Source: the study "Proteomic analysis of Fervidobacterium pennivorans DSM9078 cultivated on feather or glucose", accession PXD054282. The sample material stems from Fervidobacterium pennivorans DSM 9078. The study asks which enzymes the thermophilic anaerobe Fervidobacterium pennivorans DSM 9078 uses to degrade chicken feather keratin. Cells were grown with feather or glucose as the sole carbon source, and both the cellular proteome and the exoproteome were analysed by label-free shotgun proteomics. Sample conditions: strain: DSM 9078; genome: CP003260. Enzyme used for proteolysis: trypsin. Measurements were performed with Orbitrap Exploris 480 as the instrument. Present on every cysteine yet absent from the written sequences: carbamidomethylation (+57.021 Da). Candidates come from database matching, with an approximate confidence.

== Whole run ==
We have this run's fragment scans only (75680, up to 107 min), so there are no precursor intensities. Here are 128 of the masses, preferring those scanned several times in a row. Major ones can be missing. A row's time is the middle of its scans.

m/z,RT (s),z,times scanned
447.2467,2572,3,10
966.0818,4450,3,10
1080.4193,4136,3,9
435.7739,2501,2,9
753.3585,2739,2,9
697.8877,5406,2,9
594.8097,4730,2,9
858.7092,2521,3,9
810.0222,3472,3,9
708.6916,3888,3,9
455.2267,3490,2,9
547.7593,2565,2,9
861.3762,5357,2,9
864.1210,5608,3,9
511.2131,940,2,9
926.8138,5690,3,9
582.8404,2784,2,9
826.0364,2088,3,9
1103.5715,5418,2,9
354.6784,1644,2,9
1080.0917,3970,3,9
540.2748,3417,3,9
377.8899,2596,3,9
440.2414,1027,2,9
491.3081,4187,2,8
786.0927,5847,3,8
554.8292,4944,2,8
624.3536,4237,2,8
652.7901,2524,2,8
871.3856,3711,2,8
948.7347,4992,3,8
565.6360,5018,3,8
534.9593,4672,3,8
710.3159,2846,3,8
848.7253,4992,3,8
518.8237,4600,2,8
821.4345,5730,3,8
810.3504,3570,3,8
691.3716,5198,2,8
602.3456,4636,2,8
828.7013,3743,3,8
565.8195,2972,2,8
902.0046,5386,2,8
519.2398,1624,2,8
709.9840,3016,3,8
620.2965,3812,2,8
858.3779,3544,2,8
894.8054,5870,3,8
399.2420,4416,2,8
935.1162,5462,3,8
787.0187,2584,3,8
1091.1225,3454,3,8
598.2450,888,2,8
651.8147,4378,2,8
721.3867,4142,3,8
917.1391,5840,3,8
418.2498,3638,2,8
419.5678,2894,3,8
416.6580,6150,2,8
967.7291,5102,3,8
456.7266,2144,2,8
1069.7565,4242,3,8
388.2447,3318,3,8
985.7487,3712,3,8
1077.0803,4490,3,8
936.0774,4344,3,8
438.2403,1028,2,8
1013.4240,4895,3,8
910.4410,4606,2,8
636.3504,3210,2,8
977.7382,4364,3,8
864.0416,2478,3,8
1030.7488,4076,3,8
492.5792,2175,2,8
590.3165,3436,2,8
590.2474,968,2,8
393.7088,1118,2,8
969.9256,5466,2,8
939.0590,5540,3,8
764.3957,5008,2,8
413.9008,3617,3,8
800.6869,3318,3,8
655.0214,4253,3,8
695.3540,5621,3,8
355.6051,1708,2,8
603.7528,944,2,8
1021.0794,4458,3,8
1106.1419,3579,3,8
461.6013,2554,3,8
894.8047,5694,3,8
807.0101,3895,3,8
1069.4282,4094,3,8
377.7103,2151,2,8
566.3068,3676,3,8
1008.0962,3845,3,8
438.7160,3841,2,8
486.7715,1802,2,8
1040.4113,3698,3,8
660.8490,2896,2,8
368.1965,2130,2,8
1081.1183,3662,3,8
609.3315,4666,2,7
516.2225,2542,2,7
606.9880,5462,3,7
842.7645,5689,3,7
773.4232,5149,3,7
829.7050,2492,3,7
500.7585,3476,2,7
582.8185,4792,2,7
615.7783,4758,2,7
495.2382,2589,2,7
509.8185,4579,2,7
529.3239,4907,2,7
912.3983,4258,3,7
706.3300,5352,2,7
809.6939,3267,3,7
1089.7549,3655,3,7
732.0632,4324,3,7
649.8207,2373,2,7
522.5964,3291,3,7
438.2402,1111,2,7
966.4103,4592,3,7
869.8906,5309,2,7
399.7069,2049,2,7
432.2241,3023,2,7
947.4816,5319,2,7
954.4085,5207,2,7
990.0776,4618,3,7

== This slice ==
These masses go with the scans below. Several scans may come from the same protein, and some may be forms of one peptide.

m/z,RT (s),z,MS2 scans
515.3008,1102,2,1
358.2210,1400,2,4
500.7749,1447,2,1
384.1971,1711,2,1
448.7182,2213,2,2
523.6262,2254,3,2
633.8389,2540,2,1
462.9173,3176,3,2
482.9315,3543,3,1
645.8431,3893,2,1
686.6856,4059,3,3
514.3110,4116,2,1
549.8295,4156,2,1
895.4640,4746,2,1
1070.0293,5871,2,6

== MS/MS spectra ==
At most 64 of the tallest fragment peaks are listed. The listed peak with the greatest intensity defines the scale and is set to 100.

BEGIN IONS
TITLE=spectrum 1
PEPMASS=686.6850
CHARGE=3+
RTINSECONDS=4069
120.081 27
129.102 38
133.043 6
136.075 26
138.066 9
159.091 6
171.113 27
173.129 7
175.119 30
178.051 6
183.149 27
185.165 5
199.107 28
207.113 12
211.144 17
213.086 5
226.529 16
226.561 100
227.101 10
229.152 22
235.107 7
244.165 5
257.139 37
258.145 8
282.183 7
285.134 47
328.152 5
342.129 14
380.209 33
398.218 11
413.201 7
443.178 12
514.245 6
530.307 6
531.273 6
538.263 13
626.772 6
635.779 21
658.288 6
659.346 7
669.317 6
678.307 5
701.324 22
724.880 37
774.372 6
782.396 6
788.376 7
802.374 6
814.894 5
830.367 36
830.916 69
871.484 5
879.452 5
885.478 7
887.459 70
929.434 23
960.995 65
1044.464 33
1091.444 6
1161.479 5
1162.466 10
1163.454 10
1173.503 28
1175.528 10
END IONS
Assigned peaks: y1 +R (175.119); y4 +QVQ (530.307); y5 +E (659.346); y11++ (724.880); y12++ +D (782.396); y13++ +P (830.916); y14++ +L (887.459); y15++ +F (960.995); b2 +HF (285.134); b3 +L (398.218); b3-H2O (380.209); a2 (257.139); int. LP-CO (183.149); int. LP (211.144); int. PD (213.086); immonium F (120.081); immonium Y (136.075)
Best hit: HFLPDYEREIVEQVQR (confident)

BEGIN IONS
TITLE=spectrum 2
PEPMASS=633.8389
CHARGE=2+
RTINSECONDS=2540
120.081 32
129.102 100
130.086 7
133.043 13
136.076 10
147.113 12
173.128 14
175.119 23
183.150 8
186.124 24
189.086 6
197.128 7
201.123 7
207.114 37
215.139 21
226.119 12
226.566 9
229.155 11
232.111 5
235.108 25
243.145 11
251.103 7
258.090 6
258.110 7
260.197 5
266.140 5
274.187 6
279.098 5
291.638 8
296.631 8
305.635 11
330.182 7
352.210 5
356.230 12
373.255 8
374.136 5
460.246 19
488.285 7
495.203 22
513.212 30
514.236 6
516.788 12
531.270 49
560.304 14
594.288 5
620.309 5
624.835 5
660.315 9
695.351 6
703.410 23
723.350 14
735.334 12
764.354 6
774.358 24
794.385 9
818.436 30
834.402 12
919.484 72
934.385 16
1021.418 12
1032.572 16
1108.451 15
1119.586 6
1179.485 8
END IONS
Assigned peaks: y1 +R (175.119); y2 +V (274.187); y3 +V (373.255); y4 +D (488.285); y6 +SK (703.410); y6++ (352.210); y7 +D (818.436); y8 +T (919.484); y8++ (460.246); y9 +I (1032.572); y9++ (516.788); y10++ +S (560.304); b2 +FS (235.108); y3-NH3 (356.230); b3-H2O (330.182); a2 (207.114); precursor-H2O++ (624.835); immonium F (120.081)
Best hit: FSITDSKDVVR (confident)

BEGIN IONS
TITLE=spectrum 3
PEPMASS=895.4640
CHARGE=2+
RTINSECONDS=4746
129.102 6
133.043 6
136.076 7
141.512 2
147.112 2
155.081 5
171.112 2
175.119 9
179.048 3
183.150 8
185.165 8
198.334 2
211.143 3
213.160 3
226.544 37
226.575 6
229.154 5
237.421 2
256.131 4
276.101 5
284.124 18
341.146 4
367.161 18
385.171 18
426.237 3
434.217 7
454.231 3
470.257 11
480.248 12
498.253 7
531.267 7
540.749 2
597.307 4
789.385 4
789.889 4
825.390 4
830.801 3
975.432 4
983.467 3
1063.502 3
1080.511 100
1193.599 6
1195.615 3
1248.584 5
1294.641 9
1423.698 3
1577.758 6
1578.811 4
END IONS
Assigned peaks: y1 +R (175.119); y3 +VC (434.217); y6 +YLD (825.390); y8 +SA (983.467); y9 +P (1080.511); y10 +I (1193.599); y10++ (597.307); y11 +T (1294.641); y12 +E (1423.698); y14 +PG (1577.758); y14++ (789.385); b2 +VL (213.160); y9-NH3 (1063.502); a2 (185.165); int. PG (155.081); int. LP-CO (183.150); int. LP (211.143); int. PSA (256.131); int. PGE (284.124); int. PGET (385.171); int. PGETI (498.253); immonium C(cam) (133.043); immonium Y (136.076); y14++ iso1 (789.889)
Best hit: VLPGETIPSAYLDVCR (confident)

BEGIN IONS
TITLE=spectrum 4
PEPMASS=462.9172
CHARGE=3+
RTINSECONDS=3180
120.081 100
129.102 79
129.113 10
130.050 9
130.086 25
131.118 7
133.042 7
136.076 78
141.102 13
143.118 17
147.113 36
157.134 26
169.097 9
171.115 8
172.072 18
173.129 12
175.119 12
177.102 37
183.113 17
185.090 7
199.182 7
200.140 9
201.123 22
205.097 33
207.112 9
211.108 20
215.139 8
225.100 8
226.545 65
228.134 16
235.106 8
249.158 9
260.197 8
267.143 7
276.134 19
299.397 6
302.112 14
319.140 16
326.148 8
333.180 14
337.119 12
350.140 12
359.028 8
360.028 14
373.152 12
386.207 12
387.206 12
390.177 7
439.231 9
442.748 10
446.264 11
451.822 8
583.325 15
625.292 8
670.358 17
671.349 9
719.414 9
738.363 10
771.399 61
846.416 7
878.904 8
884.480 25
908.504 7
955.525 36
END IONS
Assigned peaks: y1 +K (147.113); y3 +GE (333.180); y4 +L (446.264); y5 +H (583.325); y6 +S (670.358); y7 +T (771.399); y7++ (386.207); y8 +I (884.480); y8++ (442.748); y9 +A (955.525); b2 +LN (228.134); y1-H2O (129.102); y1-NH3 (130.086); b2-NH3 (211.108); b3-H2O (267.143); a2 (200.140); int. GFA (276.134); int. NGF (319.140); int. TSH (326.148); int. NGFA (390.177); int. ITSH (439.231); immonium F (120.081)
Best hit: LNGFAITSHLGEK (confident)

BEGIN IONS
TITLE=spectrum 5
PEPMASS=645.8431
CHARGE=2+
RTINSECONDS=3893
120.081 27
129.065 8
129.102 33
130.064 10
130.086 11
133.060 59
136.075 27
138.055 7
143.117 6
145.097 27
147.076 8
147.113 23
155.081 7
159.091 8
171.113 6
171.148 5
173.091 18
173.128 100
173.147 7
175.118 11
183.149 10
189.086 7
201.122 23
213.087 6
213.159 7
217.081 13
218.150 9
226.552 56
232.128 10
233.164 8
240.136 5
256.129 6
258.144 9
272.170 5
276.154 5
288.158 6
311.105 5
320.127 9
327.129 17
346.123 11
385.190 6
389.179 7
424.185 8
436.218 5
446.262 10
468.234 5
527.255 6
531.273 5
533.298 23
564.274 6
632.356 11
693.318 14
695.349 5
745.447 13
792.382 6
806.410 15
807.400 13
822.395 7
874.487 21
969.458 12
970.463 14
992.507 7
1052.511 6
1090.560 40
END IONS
Assigned peaks: y1 +K (147.113); y2 +E (276.154); y4 +GI (446.262); y5 +S (533.298); y6 +V (632.356); y7 +I (745.447); y8 +E (874.487); y10 +SE (1090.560); b2 +SI (201.122); b3 +S (288.158); y1-H2O (129.102); y1-NH3 (130.086); y2-H2O (258.144); a2 (173.128); int. SEE (346.123)
Best hit: SISEEIVSGIEK (confident)

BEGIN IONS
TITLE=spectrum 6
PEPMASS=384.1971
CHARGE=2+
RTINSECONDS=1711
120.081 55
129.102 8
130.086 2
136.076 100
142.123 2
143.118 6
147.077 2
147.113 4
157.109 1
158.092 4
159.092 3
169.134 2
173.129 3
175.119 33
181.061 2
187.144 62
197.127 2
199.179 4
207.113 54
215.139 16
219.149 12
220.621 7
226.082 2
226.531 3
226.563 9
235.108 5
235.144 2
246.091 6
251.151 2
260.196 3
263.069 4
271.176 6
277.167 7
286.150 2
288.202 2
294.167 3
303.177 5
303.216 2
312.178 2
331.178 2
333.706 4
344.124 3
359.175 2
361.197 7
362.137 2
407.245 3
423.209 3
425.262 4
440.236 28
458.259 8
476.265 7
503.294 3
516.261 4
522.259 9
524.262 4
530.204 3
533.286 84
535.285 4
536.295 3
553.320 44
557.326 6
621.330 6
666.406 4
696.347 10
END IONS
Assigned peaks: y1 +R (175.119); y2 +I (288.202); y4 +GM (476.265); y5 +G (533.286); y6 +Y (696.347); b2 +AY (235.108); y1-H2O (157.109); y1-NH3 (158.092); y2-NH3 (271.176); y5-NH3 (516.261); a2 (207.113); int. GGM (246.091); int. GGMI (359.175); immonium Y (136.076)
Best hit: AYGGMIR (confident)

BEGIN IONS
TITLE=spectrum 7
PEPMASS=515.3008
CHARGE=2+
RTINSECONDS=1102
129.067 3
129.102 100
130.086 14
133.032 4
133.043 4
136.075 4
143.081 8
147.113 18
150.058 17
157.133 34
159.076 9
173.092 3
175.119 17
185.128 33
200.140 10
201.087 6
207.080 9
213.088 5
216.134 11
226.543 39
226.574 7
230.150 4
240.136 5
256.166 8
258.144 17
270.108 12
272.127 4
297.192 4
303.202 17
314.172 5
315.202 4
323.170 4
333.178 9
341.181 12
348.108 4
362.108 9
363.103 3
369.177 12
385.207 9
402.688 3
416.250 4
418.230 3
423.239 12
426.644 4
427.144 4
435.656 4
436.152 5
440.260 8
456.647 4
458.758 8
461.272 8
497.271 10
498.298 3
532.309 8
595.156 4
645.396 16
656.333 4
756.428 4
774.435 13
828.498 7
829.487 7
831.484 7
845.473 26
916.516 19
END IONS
Assigned peaks: y1 +K (147.113); y3 +GE (333.178); y4 +K (461.272); y5 +A (532.309); y6 +L (645.396); y7 +E (774.435); y8 +A (845.473); y8++ (423.239); y9 +A (916.516); y9++ (458.758); b2 +LA (185.128); b3 +A (256.166); b4 +E (385.207); b5 +L (498.298); y1-H2O (129.102); y1-NH3 (130.086); y2-H2O (258.144); y7-H2O (756.428); a2 (157.133); int. AAE (272.127); int. AEL (314.172)
Best hit: LAAELAKGEK (confident)

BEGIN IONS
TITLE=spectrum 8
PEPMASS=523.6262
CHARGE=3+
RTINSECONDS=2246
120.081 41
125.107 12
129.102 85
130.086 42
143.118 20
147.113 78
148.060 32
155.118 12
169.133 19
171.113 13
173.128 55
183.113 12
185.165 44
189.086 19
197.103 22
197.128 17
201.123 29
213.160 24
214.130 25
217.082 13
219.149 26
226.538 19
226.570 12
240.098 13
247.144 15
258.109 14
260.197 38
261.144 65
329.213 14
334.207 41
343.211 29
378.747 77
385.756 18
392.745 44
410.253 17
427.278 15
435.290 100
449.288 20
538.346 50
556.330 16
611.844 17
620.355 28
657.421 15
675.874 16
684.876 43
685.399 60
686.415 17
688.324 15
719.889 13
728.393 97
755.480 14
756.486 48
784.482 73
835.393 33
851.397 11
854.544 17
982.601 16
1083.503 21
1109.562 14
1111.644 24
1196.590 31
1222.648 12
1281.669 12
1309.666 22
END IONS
Assigned peaks: y1 +K (147.113); y2 +I (260.197); y6 (755.480); y7 +V (854.544); y8 +Q (982.601); y9 +E (1111.644); y9++ (556.330); y10++ +Q (620.355); y11++ +E (684.876); y12++ +S (728.393); b2 +LS (201.123); b10 (1196.590); b11 +I (1309.666); y1-H2O (129.102); y1-NH3 (130.086); y10-NH3++ (611.844); y11-H2O++ (675.874); b2-H2O (183.113); a2 (173.128)
Best hit: LSEQEQVRPEIIK (confident)

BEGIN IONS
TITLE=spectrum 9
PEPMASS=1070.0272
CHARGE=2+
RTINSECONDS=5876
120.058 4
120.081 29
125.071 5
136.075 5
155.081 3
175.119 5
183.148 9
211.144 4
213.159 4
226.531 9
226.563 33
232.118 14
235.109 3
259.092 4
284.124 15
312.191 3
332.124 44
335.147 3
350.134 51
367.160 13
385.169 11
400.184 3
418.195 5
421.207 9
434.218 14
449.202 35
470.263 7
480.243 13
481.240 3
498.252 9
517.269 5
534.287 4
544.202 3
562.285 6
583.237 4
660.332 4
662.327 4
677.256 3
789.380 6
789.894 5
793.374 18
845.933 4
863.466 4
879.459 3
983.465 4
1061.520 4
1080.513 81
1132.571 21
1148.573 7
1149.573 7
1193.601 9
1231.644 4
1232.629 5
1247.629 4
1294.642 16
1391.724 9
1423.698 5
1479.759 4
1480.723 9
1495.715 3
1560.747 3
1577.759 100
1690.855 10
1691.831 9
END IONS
Compared with scan 3, this peptide measures about 349.13 Da heavier. The peaks in common include that scan's y3, y8, y9, y10, y11, y12, y14 and y14++. Moved by the same mass: that scan's b2 to 562.285 (b5 here).
Assigned peaks: y1 +R (175.119); y2 +C (335.147); y3 +V (434.218); y5 +LD (662.327); y8 +SAY (983.465); y9 +P (1080.513); y10 +I (1193.601); y11 +T (1294.642); y12 +E (1423.698); y13 +G (1480.723); y14 +P (1577.759); y14++ (789.380); y15 +L (1690.855); y15++ (845.933); b3 +DSF (350.134); b4 +V (449.202); b5 +L (562.285); y14-NH3 (1560.747); b3-H2O (332.124); a4 (421.207); precursor-NH3++ (1061.520); int. PG (155.081); int. LP-CO (183.148); int. LP (211.144); int. VL (213.159); int. SF (235.109); int. PGE (284.124); int. TIP (312.191); int. PGET (385.169); int. PGETI (498.252); immonium F (120.081); immonium Y (136.075)
Best hit: DSFVLPGETIPSAYLDVCR (confident)

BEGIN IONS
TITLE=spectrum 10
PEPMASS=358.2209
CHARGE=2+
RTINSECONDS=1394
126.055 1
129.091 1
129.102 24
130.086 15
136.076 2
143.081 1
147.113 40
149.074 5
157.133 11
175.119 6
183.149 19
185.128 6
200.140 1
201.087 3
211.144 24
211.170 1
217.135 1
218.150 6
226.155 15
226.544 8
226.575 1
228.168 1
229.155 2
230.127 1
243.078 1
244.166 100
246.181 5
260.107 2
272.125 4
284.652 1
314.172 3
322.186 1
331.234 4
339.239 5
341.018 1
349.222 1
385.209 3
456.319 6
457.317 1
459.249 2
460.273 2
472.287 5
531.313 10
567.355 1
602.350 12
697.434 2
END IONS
Relative to scan 7, the neutral mass is about 314.16 Da lighter. The peaks in common include that scan's b2, b4 and y1. Moved by the same mass: scan 7's y5 to 218.150 (y2 here), y6 to 331.234 (y3 here), y7 to 460.273 (y4 here), y8 to 531.313 (y5 here), y9 to 602.350 (y6 here).
Assigned peaks: y1 +K (147.113); y2 +A (218.150); y3 +L (331.234); y4 +E (460.273); y5 +A (531.313); y6 +A (602.350); b2 +LA (185.128); b4 +AE (385.209); y1-H2O (129.102); y1-NH3 (130.086); y2-H2O (200.140); a2 (157.133); a3 (228.168); int. AAE (272.125); int. AEL (314.172)
Best hit: LAAELAK (confident)

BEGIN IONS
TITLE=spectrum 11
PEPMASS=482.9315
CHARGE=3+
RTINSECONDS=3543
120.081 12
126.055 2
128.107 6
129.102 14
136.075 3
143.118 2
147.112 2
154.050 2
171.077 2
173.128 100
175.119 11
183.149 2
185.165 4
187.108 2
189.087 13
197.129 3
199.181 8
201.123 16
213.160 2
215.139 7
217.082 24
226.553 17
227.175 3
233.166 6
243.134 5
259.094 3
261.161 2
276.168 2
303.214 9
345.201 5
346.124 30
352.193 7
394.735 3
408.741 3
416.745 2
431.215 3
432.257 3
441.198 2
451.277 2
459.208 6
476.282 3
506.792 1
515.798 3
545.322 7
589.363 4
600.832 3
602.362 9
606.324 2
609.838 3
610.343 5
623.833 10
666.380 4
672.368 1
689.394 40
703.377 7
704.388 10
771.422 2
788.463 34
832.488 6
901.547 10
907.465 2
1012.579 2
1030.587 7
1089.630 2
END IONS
Against scan 5, the neutral mass is about 156.10 Da heavier. Shared peaks include that scan's b2. Shifted by that mass: scan 5's y1 to 303.214 (y2 here), y2 to 432.257 (y3 here), y4 to 602.362 (y5 here), y5 to 689.394 (y6 here), y6 to 788.463 (y7 here).
Assigned peaks: y1 +R (175.119); y2 +K (303.214); y3 +E (432.257); y5 +GI (602.362); y6 +S (689.394); y6++ (345.201); y7 +V (788.463); y7++ (394.735); y8 +I (901.547); y8++ (451.277); y9 +E (1030.587); y9++ (515.798); y11++ +SE (623.833); b2 +SI (201.123); y6-NH3 (672.368); y9-H2O (1012.579); y9-H2O++ (506.792); a2 (173.128); int. IV-CO (185.165); int. VS (187.108); int. SE-CO (189.087); int. IV (213.160); int. EI-CO (215.139); int. SE (217.082); int. EI (243.134); int. EE (259.094); int. SEE (346.124); int. ISEE (459.208)
Best hit: SISEEIVSGIEKR (confident)
Probable second peptide in the scan: ILESGLKDLSITR (3+, m/z 482.28): b2 (227.175); y2 (276.168); y4 (476.282); y5 (589.363); y7 (832.488); y10 (1089.630)

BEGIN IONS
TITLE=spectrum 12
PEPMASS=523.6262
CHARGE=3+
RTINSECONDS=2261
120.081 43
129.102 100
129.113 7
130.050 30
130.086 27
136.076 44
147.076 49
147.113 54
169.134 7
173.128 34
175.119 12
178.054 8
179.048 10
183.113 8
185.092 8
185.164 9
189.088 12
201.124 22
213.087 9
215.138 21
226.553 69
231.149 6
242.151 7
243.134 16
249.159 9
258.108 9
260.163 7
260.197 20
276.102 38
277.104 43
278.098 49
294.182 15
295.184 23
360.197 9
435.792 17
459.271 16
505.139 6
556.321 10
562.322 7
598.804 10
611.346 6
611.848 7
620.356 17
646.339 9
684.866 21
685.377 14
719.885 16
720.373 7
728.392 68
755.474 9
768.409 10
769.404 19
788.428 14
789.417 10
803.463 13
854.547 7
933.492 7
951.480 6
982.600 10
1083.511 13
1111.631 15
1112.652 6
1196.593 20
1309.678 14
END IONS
Same precursor as scan 8 and at about the same time. Recurring here: scan 8's y6, y7, y8, y9, y9++, y10++, y11++ and y12++.
Assigned peaks: y1 +K (147.113); y2 +I (260.197); y6 (755.474); y7 +V (854.547); y8 +Q (982.600); y9 +E (1111.631); y9++ (556.321); y10++ +Q (620.356); y11++ +E (684.866); y12++ +S (728.392); b2 +LS (201.124); b10 (1196.593); b10++ (598.804); b11 +I (1309.678); y1-H2O (129.102); y1-NH3 (130.086); y10-H2O++ (611.346); y10-NH3++ (611.848); y12-NH3++ (719.885); b2-H2O (183.113); b11-H2O++ (646.339); a2 (173.128); immonium R (129.113)
Best hit: LSEQEQVRPEIIK (confident)

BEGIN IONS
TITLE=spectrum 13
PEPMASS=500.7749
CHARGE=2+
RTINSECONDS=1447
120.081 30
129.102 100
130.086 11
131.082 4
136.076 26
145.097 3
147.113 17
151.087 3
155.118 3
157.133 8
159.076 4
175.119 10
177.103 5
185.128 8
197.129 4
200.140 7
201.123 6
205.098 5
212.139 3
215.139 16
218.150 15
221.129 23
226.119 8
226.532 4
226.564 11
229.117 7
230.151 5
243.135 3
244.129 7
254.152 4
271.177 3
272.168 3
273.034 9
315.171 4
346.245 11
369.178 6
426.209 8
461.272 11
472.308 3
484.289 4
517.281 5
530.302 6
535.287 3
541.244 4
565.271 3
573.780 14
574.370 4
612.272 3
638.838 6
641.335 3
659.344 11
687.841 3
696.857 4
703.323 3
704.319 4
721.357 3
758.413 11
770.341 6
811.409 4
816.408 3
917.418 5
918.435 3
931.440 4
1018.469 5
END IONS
Against scan 1, the neutral mass is about 1057.50 Da lighter. Recurring here: scan 1's y1, y4 and y5.
Assigned peaks: y1 +R (175.119); y4 +QVQ (530.302); y5 +E (659.344); y6 +V (758.413); b2 +EI (243.135); y5-H2O (641.335); a2 (215.139)
Best hit: EIVEQVQR (likely)

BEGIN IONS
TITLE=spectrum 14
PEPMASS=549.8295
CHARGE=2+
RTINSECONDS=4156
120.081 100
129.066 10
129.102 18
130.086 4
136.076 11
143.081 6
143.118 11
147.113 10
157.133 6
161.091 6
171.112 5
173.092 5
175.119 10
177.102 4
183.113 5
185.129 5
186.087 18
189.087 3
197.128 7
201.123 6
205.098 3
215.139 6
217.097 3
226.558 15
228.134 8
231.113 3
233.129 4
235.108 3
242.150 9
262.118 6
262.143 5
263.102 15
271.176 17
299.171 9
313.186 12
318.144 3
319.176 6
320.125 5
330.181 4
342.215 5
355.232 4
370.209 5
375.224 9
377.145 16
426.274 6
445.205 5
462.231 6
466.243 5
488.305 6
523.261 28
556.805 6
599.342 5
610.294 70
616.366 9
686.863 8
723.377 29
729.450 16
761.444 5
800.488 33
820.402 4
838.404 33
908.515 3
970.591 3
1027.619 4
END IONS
Assigned peaks: y1 +K (147.113); y2 +D (262.143); y3 +L (375.224); y4 +I (488.305); y5 +Q (616.366); y6 +I (729.450); y7 +A (800.488); y9 +GL (970.591); y10 +G (1027.619); b2 +AG (129.066); b3 +G (186.087); b4 +L (299.171); b5 +A (370.209); y1-H2O (129.102); y1-NH3 (130.086); y5-NH3 (599.342); a4 (271.176); a5 (342.215); int. GGL (228.134); int. GLA (242.150); int. AIQ (313.186); int. IQI (355.232); int. LAIQ (426.274)
Best hit: AGGLAIQILDK (confident)

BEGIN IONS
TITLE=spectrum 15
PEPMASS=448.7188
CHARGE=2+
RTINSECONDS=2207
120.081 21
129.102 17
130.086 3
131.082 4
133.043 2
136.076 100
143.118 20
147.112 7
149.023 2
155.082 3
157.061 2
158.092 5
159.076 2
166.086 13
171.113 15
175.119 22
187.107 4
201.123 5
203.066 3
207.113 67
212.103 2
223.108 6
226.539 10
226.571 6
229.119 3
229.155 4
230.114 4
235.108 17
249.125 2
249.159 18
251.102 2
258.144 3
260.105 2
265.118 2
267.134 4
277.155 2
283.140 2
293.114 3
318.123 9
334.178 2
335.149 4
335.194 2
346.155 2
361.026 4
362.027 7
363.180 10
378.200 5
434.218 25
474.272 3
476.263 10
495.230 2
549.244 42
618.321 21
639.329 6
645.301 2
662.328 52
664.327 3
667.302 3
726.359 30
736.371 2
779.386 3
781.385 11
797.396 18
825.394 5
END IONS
Compared with scan 3, this peptide measures about 893.49 Da lighter. Shared peaks include scan 3's y1, y3 and y6.
Assigned peaks: y1 +R (175.119); y2 +C (335.149); y3 +V (434.218); y4 +D (549.244); y5 +L (662.328); y6 +Y (825.394); b2 +AY (235.108); y1-NH3 (158.092); y2-NH3 (318.123); y5-NH3 (645.301); a2 (207.113); int. LD-CO (201.123); int. LD (229.119); int. YL-CO (249.159); int. VC (260.105); int. YL (277.155); immonium C(cam) (133.043); immonium Y (136.076)
Best hit: AYLDVCR (confident)

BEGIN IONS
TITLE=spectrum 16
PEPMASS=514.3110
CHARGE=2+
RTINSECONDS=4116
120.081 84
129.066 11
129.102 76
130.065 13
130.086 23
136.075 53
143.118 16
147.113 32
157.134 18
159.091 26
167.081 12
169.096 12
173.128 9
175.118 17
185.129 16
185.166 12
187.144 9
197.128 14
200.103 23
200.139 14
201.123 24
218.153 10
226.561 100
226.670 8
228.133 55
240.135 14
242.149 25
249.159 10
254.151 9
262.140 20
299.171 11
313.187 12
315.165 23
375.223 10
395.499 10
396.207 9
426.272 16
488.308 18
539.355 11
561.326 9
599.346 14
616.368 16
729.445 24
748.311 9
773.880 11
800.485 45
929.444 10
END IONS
Compared with scan 14, this peptide measures about 71.04 Da lighter. The peaks in common include scan 14's y1, y2, y3, y4, y5, y6 and y7. Moved by the same mass: that scan's b4 to 228.133 (b3 here), b5 to 299.171 (b4 here).
Assigned peaks: y1 +K (147.113); y2 +D (262.140); y3 +L (375.223); y4 +I (488.308); y5 +Q (616.368); y6 +I (729.445); y7 +A (800.485); b3 +GGL (228.133); b4 +A (299.171); y1-H2O (129.102); y1-NH3 (130.086); y5-NH3 (599.346); a3 (200.139); int. GLA (242.149); int. AIQ (313.187); int. LAIQ (426.272)
Best hit: GGLAIQILDK (confident)

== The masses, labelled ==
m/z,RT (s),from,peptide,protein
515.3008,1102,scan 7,LAAELAKGEK,Corrinoid adenosyltransferase (H9UAG6)
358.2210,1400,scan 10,LAAELAK,Corrinoid adenosyltransferase (H9UAG6)
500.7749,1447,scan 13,EIVEQVQR (uncertain),"Corrinoid adenosyltransferase (H9UAG6), if the peptide is right"
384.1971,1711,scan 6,AYGGMIR,hslO
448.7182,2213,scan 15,AYLDVCR,Corrinoid adenosyltransferase (H9UAG6)
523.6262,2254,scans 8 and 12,LSEQEQVRPEIIK,Corrinoid adenosyltransferase (H9UAG6)
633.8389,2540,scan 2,FSITDSKDVVR,hslO
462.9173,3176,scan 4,LNGFAITSHLGEK,hslO
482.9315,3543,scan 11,SISEEIVSGIEKR,hslO
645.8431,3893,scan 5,SISEEIVSGIEK,hslO
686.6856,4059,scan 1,HFLPDYEREIVEQVQR,Corrinoid adenosyltransferase (H9UAG6)
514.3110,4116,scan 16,GGLAIQILDK,hslO
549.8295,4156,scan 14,AGGLAIQILDK,hslO
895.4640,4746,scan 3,VLPGETIPSAYLDVCR,Corrinoid adenosyltransferase (H9UAG6)
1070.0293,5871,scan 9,DSFVLPGETIPSAYLDVCR,Corrinoid adenosyltransferase (H9UAG6)

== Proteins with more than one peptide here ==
- Scans 1, 3, 7, 8, 9, 10, 12 and 15: 7 peptides of Corrinoid adenosyltransferase (Ferpe_0369, H9UAG6). These scans cover residues 46-61, 66-75, 102-120 and 133-145 of its 174 residues. Scan 13 may belong here too.
- Scans 2, 4, 5, 6, 11, 14 and 16: 7 peptides of 33 kDa chaperonin (hslO, H9U9P6). These scans cover residues 9-26 and 170-206 of its 290 residues.